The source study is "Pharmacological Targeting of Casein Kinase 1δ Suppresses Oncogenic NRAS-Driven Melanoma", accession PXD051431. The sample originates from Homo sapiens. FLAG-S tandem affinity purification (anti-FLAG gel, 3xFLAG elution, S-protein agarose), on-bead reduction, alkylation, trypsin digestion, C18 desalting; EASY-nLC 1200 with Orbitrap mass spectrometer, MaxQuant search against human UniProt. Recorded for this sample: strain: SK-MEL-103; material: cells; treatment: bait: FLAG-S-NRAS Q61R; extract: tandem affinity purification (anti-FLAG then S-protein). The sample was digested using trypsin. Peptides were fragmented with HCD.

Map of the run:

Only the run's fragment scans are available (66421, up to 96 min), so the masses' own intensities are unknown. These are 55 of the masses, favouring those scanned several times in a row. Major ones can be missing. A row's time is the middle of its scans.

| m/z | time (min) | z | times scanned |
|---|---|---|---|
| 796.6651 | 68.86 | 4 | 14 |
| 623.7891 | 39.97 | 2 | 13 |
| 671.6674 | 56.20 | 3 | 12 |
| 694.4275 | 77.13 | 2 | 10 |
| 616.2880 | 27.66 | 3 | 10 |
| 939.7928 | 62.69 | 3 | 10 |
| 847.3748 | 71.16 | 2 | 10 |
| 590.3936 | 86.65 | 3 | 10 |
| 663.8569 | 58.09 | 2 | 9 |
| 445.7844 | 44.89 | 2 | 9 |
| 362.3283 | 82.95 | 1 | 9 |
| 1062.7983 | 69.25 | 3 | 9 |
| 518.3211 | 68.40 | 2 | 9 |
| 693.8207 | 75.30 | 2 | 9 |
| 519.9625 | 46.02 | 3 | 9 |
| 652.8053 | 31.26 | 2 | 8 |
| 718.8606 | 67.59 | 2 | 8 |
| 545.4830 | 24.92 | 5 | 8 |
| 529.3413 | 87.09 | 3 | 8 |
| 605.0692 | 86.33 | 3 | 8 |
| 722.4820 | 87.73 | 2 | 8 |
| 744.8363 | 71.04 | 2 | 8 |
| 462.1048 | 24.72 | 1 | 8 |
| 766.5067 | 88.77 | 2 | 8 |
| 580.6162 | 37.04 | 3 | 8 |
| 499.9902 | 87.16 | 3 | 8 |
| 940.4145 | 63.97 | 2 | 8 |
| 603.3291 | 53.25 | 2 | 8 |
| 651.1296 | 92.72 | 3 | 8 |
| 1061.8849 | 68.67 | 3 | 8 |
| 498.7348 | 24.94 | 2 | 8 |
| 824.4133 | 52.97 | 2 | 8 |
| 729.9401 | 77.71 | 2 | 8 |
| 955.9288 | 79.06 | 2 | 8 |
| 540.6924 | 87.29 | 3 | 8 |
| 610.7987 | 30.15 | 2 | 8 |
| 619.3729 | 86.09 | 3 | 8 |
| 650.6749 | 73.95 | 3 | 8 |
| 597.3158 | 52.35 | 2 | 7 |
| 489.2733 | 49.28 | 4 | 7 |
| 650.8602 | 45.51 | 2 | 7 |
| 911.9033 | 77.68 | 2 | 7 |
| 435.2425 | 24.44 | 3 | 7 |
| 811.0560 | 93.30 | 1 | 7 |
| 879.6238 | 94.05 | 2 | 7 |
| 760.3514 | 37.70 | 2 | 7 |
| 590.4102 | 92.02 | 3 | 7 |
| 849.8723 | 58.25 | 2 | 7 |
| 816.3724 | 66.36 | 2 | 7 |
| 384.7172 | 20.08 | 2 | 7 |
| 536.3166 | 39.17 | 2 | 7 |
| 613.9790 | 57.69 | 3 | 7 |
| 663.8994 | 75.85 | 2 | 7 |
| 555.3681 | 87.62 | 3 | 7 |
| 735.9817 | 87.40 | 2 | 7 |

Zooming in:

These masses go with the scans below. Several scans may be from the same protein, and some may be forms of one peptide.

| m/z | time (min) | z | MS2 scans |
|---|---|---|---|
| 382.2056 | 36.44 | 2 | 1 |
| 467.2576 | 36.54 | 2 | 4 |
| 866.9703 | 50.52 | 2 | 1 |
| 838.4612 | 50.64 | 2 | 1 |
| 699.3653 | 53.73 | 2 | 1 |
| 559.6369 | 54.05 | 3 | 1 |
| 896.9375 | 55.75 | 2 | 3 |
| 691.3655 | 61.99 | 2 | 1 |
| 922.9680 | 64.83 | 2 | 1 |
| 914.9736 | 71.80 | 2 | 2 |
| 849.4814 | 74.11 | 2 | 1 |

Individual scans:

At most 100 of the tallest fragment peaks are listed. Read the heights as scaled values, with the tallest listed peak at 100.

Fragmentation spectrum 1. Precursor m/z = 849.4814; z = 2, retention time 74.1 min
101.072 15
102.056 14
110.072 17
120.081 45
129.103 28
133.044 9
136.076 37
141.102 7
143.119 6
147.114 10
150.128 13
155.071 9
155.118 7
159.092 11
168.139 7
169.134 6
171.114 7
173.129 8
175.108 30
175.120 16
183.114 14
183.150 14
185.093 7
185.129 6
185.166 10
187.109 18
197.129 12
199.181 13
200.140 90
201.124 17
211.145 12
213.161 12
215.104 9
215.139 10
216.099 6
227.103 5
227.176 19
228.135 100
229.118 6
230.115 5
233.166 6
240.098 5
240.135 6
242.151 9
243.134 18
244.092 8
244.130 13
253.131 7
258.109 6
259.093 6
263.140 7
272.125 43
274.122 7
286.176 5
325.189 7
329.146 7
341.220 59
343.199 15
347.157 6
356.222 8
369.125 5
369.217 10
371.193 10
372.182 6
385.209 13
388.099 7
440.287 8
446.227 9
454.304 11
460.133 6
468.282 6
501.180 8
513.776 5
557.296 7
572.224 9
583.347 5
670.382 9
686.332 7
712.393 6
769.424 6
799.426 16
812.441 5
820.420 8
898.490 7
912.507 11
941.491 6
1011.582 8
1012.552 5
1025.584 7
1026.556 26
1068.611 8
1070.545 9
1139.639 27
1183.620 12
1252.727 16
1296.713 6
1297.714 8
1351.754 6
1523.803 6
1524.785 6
Ions assigned: 228.135 is b2, 200.140 is a2, 341.220 is b3, 272.125 is y3-H2O, 175.108 is y2, 1139.639 is b10, 1026.556 is b9, 1252.727 is b11, 102.056 is E immonium, 385.209 is int LVGD, 454.304 is b4, 912.507 is y9-NH3, 371.193 is int VGDV, 446.227 is y5, 356.222 is int ILE, 329.146 is y4-H2O, 712.393 is b6, 347.157 is y4, 769.424 is b7, 513.776 is b9^2+, 583.347 is b5
Likeliest peptide: NIILEEGKEILVGDVG (prob. 0.90)

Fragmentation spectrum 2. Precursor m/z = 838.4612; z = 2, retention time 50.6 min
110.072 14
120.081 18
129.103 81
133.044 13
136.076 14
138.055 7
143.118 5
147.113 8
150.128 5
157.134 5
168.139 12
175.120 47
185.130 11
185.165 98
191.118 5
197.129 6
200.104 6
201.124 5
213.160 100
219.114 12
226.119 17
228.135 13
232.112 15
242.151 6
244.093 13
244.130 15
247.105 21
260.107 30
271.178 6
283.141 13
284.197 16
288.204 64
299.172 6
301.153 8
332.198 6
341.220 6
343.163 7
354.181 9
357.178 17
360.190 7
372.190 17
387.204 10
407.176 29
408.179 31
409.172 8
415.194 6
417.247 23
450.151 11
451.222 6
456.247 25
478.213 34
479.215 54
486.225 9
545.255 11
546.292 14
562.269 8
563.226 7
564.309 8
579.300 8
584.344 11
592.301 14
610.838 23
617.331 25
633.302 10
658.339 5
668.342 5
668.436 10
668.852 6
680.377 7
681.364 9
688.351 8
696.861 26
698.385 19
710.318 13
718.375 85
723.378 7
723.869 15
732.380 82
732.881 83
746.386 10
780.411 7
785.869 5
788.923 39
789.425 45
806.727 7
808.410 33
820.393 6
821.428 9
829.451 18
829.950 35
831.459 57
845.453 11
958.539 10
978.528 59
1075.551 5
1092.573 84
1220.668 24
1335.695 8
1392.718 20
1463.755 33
Ions assigned: 213.160 is b2, 185.165 is a2, 718.375 is y6, 1092.573 is y9, 732.881 is y13^2+ M+1, 732.380 is y13^2+, 288.204 is y2, 978.528 is y8, 831.459 is y7, 175.120 is y1, 789.425 is y14^2+ M+1, 788.923 is y14^2+, 829.950 is precursor-NH3^2+, 1463.755 is y13, 696.861 is y12^2+, 617.331 is y5, 456.247 is b5, 1220.668 is y10, 417.247 is y3, 610.838 is y10^2+, 1392.718 is y12, 698.385 is b7, 829.451 is precursor-H2O^2+, 120.081 is F immonium, 372.190 is int AGDK, 357.178 is int LAGD, 284.197 is b3, 723.869 is y13-NH3^2+, 244.130 is int DK, 546.292 is y4, 244.093 is int AGD, 584.344 is b6, 845.453 is b8, 185.130 is int LA, 958.539 is b9, 681.364 is b7-NH3, 301.153 is int GDK, 1335.695 is y11, 688.351 is y12-NH3^2+, 723.378 is y13-H2O^2+, 680.377 is b7-H2O, 780.411 is y14-NH3^2+, 242.151 is int LAG, 341.220 is b4, 415.194 is int GDKN, 271.178 is y2-NH3, 157.134 is int LA-CO, 1075.551 is y9-NH3
Likeliest peptide: VLAGDKNFITAEELR (prob. 0.99)

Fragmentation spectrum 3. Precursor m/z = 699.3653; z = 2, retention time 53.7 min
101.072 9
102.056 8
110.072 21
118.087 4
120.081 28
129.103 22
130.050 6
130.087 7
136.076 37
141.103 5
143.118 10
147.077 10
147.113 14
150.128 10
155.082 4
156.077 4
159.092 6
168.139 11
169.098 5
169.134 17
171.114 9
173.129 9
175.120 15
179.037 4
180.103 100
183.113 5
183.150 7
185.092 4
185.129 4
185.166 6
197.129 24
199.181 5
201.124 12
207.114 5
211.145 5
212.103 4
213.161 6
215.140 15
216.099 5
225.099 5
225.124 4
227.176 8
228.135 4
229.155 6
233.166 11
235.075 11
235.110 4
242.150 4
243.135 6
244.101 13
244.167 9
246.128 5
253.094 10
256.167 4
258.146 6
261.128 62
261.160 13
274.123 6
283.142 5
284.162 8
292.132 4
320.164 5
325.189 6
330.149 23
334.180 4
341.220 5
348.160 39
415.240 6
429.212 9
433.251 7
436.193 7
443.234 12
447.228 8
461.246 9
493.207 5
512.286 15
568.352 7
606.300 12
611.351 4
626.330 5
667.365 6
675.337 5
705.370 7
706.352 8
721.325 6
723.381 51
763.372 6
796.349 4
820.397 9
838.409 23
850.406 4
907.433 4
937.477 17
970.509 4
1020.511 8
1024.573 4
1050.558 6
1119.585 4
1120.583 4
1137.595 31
Ions assigned: 261.128 is b2, 723.381 is y7, 348.160 is b3, 1137.595 is y11, 197.129 is b2-CH4SO, 838.409 is y8, 330.149 is b3-H2O, 110.072 is H immonium, 937.477 is y9, 512.286 is y5, 443.234 is b4-H2O, 606.300 is int PNHSGL, 461.246 is b4, 820.397 is y8-H2O, 284.162 is b3-CH4SO, 706.352 is y7-NH3, 447.228 is int M(ox)SLV, 433.251 is a4, 436.193 is int PNHS, 705.370 is y7-H2O, 258.146 is int SGL, 1050.558 is y10, 667.365 is precursor-CH4SO^2+, 213.161 is y2-H2O, 675.337 is b6, 320.164 is a3, 626.330 is y6, 1120.583 is y11-H2O M+1, 1119.585 is y11-H2O, 118.087 is y1
Likeliest peptide: IM(ox)SLVDPNHSGLV (prob. 0.99)

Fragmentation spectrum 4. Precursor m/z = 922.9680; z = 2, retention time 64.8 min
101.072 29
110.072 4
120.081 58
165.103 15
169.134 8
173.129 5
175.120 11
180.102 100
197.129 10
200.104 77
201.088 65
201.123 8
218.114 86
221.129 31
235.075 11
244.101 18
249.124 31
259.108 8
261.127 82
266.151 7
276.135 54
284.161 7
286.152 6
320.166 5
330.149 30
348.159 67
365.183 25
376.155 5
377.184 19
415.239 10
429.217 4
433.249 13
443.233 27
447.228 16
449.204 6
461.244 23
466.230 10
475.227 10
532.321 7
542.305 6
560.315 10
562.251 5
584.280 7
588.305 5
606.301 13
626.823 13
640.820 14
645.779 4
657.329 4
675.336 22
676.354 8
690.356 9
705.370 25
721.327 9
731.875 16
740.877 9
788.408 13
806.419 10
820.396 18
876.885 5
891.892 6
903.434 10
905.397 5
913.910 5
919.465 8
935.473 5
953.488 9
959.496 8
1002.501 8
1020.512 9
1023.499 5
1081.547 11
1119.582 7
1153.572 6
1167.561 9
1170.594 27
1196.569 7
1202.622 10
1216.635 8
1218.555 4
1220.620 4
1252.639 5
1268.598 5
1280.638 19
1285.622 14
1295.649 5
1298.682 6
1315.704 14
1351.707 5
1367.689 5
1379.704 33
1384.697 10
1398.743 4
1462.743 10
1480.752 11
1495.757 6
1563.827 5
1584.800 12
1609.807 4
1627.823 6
Relative to scan 3, this peptide measures about 447.21 Da heavier. Recurring here: that scan's b2, b3, b4 and b6. Shifted by that mass: that scan's y5 to 959.496 (y9 here), y7 to 1170.594 (y11 here), y8 to 1285.622 (y12 here), y9 to 1384.697 (y13 here), y11 to 1584.800 (y15 here).
Ions assigned: 218.114 is y2, 261.127 is b2, 200.104 is y2-H2O, 348.159 is b3, 201.088 is y2-NH3, 120.081 is F immonium, 276.135 is int FQ, 1379.704 is b13, 221.129 is int TF-CO, 249.124 is int TF, 330.149 is b3-H2O, 101.072 is Q immonium, 443.233 is b4-H2O, 1170.594 is y11, 365.183 is y3, 461.244 is b4, 675.336 is b6, 377.184 is int TFQ, 1280.638 is b12, 731.875 is b14-H2O^2+, 447.228 is int M(ox)SLV, 1315.704 is b13-CH4SO, 1285.622 is y12, 640.820 is b12^2+, 433.249 is a4, 606.301 is int PNHSGL, 1584.800 is y15, 235.075 is int M(ox)S, 1480.752 is b14, 1384.697 is y13, 560.315 is b5, 466.230 is y4, 197.129 is b2-CH4SO, 1462.743 is b14-H2O, 690.356 is b13^2+, 1167.561 is b11, 740.877 is b14^2+, 1216.635 is b12-CH4SO, 201.123 is int SL, 959.496 is y9, 584.280 is b11^2+, 284.161 is b3-CH4SO, 532.321 is a5, 449.204 is y4-NH3, 1153.572 is y11-NH3, 542.305 is b5-H2O, 1627.823 is b15, 1252.639 is a12, 320.166 is a3, 1351.707 is a13, 1268.598 is y12-NH3, 1563.827 is b15-CH4SO, 1023.499 is b9, 173.129 is int SL-CO, 657.329 is b6-H2O, 1609.807 is b15-H2O, 110.072 is H immonium
Likeliest peptide: IM(ox)SLVDPNHSGLVTFQA (prob. 0.99)

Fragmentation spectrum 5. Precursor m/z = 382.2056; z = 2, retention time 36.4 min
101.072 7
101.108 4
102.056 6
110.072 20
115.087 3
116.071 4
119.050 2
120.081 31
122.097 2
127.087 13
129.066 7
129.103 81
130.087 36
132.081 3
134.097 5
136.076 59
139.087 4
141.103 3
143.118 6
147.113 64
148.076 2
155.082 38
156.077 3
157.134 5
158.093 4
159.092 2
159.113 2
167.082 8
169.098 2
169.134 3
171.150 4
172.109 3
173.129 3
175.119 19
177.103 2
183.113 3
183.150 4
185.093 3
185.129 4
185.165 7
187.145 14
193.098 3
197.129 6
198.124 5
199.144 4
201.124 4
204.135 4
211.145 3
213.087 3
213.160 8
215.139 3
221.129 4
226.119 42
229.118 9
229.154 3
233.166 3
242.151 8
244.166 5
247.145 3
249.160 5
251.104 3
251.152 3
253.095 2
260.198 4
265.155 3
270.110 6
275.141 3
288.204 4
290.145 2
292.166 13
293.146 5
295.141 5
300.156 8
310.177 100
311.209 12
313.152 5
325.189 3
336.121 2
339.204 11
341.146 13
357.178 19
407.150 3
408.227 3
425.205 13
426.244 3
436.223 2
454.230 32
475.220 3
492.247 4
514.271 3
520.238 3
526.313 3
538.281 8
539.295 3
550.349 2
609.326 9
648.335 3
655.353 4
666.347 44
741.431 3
Ions assigned: 310.177 is y2, 129.103 is y1-H2O, 147.113 is y1, 136.076 is Y immonium, 666.347 is y6, 226.119 is b3, 155.082 is b2, 130.087 is y1-NH3, 454.230 is b5, 357.178 is int GALD, 292.166 is y2-H2O, 425.205 is y3, 127.087 is a2, 311.209 is a4, 339.204 is b4, 229.118 is int LD, 609.326 is y5, 242.151 is int GAL, 300.156 is int ALD, 101.072 is int GA-CO, 129.066 is int GA, 198.124 is a3, 157.134 is int AL-CO, 185.129 is int AL, 201.124 is int LD-CO, 101.108 is K immonium, 648.335 is y6-H2O, 436.223 is b5-H2O
Likeliest peptide: PGALDYK (prob. 0.99)

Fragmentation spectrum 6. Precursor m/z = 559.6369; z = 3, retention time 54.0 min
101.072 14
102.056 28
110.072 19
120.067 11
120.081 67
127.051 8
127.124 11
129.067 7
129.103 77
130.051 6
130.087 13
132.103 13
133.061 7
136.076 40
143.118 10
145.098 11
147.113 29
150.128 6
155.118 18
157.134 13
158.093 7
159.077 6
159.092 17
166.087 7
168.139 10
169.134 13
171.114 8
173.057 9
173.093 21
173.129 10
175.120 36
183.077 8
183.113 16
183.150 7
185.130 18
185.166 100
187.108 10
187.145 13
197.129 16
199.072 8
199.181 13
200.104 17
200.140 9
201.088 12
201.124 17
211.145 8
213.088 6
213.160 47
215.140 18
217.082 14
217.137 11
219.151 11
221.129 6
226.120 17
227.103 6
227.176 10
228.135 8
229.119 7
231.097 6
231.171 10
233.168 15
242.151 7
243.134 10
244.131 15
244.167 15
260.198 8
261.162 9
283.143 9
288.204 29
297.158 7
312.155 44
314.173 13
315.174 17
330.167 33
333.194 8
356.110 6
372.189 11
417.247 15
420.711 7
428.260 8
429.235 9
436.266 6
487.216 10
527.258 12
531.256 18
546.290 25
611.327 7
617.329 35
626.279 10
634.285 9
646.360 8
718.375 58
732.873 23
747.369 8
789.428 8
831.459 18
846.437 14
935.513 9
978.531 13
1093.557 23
Relative to scan 2, this peptide measures about 0.98 Da heavier. Shared peaks include scan 2's y1, y2, y3, y4, y5, y6, y7 and y8. Moved by the same mass, divided by the ion's charge: scan 2's b8 to 846.437, y9 to 1093.557, y10^2+ to 611.327, y13^2+ to 732.873.
Ions assigned: 185.166 is a2, 120.081 is F immonium, 718.375 is y6, 213.160 is b2, 175.120 is y1, 617.329 is y5, 288.204 is y2, 102.056 is E immonium, 546.290 is y4, 732.873 is y13^2+, 1093.557 is y9, 831.459 is y7, 417.247 is y3, 846.437 is b8, 978.531 is y8, 372.189 is int AGDK, 611.327 is y10^2+, 242.151 is int LAG, 158.093 is y1-NH3
Likeliest peptide: VLAGDKN(deam)FITAEELR (prob. 0.99)

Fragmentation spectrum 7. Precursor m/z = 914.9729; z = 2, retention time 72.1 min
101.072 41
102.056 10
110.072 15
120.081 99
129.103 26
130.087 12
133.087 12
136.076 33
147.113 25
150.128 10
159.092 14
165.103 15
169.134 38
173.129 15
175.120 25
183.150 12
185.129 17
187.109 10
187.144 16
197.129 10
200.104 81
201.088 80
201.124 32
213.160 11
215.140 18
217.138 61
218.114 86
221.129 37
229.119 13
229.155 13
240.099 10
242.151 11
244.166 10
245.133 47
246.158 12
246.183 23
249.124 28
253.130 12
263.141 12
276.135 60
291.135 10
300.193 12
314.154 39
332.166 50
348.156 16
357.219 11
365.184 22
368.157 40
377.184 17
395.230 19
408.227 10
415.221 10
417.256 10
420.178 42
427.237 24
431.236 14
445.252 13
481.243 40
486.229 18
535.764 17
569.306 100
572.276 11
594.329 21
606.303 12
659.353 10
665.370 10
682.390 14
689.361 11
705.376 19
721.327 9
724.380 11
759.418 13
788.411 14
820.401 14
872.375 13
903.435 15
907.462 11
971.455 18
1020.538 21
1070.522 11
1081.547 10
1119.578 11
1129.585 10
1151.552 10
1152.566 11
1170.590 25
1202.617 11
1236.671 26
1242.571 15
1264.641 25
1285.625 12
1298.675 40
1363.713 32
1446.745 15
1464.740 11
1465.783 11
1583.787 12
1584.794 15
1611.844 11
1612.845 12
Against scan 4, the neutral mass is about 15.99 Da lighter. The peaks in common include scan 4's y2, y3, y11, y12 and y15. Shifted by that mass: scan 4's b2 to 245.133, b3 to 332.166, b4 to 445.252, b6 to 659.353, b11 to 1151.552.
Ions assigned: 120.081 is F immonium, 218.114 is y2, 200.104 is y2-H2O, 201.088 is y2-NH3, 217.138 is a2, 332.166 is b3, 245.133 is b2, 101.072 is Q immonium, 314.154 is b3-H2O, 1363.713 is b13, 1264.641 is b12, 1170.590 is y11, 427.237 is b4-H2O, 365.184 is y3, 377.184 is int TFQ, 348.156 is y3-NH3, 110.072 is H immonium, 1584.794 is y15, 1446.745 is b14-H2O, 431.236 is int MSLV, 445.252 is b4, 1285.625 is y12, 606.303 is int PNHSGL, 300.193 is int SLV, 1612.845 is b15 M+1, 1464.740 is b14, 1152.566 is y11-H2O, 724.380 is b14-NH3^2+, 1611.844 is b15, 659.353 is b6, 417.256 is a4, 1151.552 is b11, 415.221 is int SLVD
Likeliest peptide: IMSLVDPNHSGLVTFQA (prob. 0.99)

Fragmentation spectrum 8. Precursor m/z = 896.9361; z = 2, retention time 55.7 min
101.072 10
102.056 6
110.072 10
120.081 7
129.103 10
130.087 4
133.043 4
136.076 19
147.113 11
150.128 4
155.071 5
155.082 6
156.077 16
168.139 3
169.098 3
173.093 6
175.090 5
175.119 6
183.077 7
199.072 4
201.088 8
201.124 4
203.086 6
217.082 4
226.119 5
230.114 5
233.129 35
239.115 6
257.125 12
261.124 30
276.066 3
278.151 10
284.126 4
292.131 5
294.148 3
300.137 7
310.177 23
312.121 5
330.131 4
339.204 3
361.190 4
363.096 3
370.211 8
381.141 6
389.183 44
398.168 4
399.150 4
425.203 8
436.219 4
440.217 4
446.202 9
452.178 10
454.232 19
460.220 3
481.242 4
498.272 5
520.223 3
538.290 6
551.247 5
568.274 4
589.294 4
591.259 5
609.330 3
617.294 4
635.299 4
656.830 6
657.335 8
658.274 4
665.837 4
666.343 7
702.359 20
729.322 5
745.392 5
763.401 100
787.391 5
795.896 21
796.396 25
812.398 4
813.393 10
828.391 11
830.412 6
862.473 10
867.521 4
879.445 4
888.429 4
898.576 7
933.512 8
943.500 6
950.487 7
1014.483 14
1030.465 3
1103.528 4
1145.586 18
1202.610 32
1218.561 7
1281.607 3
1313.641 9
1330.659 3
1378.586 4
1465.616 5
Relative to scan 5, this peptide measures about 1029.46 Da heavier. Shared peaks include that scan's y1, y2, y3, y5 and y6.
Ions assigned: 763.401 is y7, 389.183 is int PYQ, 1202.610 is y12, 796.396 is y15^2+ M+1, 310.177 is y2, 795.896 is y15^2+, 454.232 is int PGALD, 136.076 is Y immonium, 1145.586 is y11, 147.113 is y1, 129.103 is y1-H2O, 862.473 is y8, 101.072 is Q immonium, 446.202 is int PYQG, 1313.641 is y13-NH3, 933.512 is y9, 425.203 is y3, 657.335 is y13-H2O^2+ M+1, 666.343 is y6, 300.137 is b3, 656.830 is y13-H2O^2+, 203.086 is b2, 538.290 is y4, 787.391 is y15-NH3^2+, 175.090 is a2, 745.392 is y7-H2O, 226.119 is int PGA, 591.259 is b5, 130.087 is y1-NH3, 665.837 is y13^2+, 617.294 is int PGALDY, 284.126 is int PDA, 398.168 is int QGPD, 888.429 is precursor-NH3^2+, 339.204 is int PGAL, 460.220 is int APYQ, 1330.659 is y13, 609.330 is y5, 1030.465 is b10
Likeliest peptide: MAPYQGPDAVPGALDYK (prob. 0.99)

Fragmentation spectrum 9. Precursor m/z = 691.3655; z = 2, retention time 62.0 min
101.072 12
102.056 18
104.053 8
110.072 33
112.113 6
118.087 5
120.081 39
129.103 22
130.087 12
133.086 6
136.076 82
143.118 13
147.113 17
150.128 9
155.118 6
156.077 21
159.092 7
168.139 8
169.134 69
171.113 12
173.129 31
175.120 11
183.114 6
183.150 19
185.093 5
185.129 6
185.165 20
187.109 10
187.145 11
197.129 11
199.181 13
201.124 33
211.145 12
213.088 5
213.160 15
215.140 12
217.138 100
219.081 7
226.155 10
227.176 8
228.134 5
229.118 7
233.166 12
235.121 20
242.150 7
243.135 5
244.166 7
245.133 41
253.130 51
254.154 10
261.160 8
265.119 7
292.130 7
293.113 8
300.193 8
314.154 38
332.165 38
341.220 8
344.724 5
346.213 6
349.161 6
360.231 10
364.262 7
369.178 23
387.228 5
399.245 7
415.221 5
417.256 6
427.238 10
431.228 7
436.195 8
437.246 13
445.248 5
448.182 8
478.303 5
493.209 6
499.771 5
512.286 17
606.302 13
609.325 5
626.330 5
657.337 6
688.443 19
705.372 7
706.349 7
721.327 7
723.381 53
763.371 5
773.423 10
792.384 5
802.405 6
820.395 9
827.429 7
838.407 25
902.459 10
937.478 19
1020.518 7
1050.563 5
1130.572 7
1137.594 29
Compared with scan 3, the neutral mass is about 16.00 Da lighter. The peaks in common include that scan's y1, y5, y6, y7, y8, y9, y10 and y11. Moved by the same mass: that scan's b2 to 245.133, b3 to 332.165, b4 to 445.248.
Ions assigned: 217.138 is a2, 723.381 is y7, 245.133 is b2, 332.165 is b3, 314.154 is b3-H2O, 110.072 is H immonium, 1137.594 is y11, 838.407 is y8, 937.478 is y9, 512.286 is y5, 213.160 is y2-H2O, 606.302 is int PNHSGL, 427.238 is b4-H2O, 820.395 is y8-H2O, 300.193 is int SLV, 104.053 is M immonium, 436.195 is int PNHS, 706.349 is y7-NH3, 705.372 is y7-H2O, 417.256 is a4, 349.161 is int PNH, 626.330 is y6, 1050.563 is y10, 445.248 is b4, 415.221 is int SLVD, 118.087 is y1
Likeliest peptide: IMSLVDPNHSGLV (prob. 0.99)

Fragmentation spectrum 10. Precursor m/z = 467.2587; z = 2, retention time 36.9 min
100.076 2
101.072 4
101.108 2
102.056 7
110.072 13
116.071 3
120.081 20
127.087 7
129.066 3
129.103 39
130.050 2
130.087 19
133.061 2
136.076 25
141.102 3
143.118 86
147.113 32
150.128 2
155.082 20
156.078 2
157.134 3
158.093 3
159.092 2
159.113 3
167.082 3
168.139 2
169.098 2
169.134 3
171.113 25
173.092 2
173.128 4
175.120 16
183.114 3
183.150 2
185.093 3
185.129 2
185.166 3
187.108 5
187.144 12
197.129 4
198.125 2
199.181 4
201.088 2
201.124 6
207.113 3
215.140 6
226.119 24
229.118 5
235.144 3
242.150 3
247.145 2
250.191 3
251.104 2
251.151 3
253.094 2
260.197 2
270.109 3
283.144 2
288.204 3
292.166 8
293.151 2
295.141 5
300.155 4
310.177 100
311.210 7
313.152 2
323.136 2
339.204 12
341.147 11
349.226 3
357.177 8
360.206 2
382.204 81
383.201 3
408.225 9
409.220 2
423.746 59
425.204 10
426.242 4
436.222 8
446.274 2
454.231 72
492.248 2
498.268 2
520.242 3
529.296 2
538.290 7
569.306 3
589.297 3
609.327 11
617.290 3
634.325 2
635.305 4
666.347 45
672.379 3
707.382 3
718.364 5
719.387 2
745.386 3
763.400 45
Compared with scan 5, the neutral mass is about 170.11 Da heavier. The peaks in common include that scan's y1, y2, y3, y5 and y6.
Ions assigned: 310.177 is y2, 143.118 is a2, 382.204 is y7^2+, 454.231 is int PGALD, 666.347 is y6, 763.400 is y7, 129.103 is y1-H2O, 147.113 is y1, 136.076 is Y immonium, 171.113 is b2, 226.119 is int PGA, 155.082 is int PG, 130.087 is y1-NH3, 339.204 is int PGAL, 609.327 is y5, 425.204 is y3, 357.177 is int GALD, 292.166 is y2-H2O, 127.087 is int PG-CO, 538.290 is y4, 201.124 is int LD-CO, 229.118 is int LD, 101.072 is int GA-CO, 300.155 is int ALD, 197.129 is int VP, 169.134 is int VP-CO, 617.290 is int PGALDY, 157.134 is int AL-CO, 242.150 is int GAL, 129.066 is int GA, 745.386 is y7-H2O, 101.108 is K immonium, 185.129 is int AL, 293.151 is y2-NH3
Likeliest peptide: AVPGALDYK (prob. 0.99)

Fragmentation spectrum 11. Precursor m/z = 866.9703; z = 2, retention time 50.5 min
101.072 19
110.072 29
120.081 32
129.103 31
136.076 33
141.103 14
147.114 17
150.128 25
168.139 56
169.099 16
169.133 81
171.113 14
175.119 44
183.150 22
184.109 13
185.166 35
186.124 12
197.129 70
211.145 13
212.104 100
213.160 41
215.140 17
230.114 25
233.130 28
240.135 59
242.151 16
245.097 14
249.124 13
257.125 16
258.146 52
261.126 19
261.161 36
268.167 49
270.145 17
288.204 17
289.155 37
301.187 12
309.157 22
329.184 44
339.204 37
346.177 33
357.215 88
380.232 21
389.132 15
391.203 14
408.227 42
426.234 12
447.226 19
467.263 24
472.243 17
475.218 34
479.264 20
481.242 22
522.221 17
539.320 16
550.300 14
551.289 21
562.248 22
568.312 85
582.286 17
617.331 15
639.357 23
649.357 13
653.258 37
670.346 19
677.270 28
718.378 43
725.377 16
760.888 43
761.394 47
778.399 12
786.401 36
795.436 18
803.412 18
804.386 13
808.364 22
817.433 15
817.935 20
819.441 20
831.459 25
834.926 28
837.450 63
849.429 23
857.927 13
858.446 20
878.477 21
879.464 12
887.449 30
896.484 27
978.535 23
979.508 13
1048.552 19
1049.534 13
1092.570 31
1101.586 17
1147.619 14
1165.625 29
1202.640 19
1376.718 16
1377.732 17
Compared with scan 2, this peptide measures about 57.02 Da heavier. Recurring here: scan 2's b2, y1, y2, y5, y6, y7, y8 and y9. Moved by the same mass, divided by the ion's charge: that scan's y10^2+ to 639.357, y12^2+ to 725.377, y13^2+ to 760.888, y14^2+ to 817.433.
Ions assigned: 761.394 is y13^2+ M+1, 175.119 is y1, 718.378 is y6, 760.888 is y13^2+, 213.160 is b2, 185.166 is a2, 120.081 is F immonium, 1092.570 is y9, 831.459 is y7, 639.357 is y10^2+, 978.535 is y8, 817.935 is y14^2+ M+1, 858.446 is precursor-NH3^2+, 288.204 is y2, 725.377 is y12^2+, 617.331 is y5, 817.433 is y14^2+, 550.300 is b10-NH3^2+
Likeliest peptide: VLAGDK(cam)NFITAEELR (prob. 0.70); else VLAGD(cam)KNFITAEELR (prob. 0.05)
These differ only in where the modification sits.

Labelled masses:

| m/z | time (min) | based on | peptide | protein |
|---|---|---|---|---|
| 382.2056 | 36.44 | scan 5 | PGALDYK | ACTN4 |
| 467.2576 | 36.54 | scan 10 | AVPGALDYK | ACTN4 |
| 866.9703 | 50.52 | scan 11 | VLAGDK(cam)NFITAEELR (uncertain) | ACTN4, if the peptide is right |
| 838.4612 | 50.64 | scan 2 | VLAGDKNFITAEELR | ACTN4 |
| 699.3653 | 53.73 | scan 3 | IM(ox)SLVDPNHSGLV | ACTN4 |
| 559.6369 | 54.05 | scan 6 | VLAGDKN(deam)FITAEELR | ACTN4 |
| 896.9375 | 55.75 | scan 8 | MAPYQGPDAVPGALDYK | ACTN4 |
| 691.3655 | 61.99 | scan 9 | IMSLVDPNHSGLV | ACTN4 |
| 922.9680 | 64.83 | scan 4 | IM(ox)SLVDPNHSGLVTFQA | ACTN4 |
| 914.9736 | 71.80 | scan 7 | IMSLVDPNHSGLVTFQA | ACTN4 |
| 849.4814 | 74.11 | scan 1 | NIILEEGKEILVGDVG | CFL1 |

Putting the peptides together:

- Scans 2, 3, 4, 5, 6, 7, 8, 9 and 10: 6 peptides of Alpha-actinin-4 (ACTN4, O43707). These scans cover residues 814-830, 854-868 and 883-899 of its 911 residues. Scan 11 may belong here too.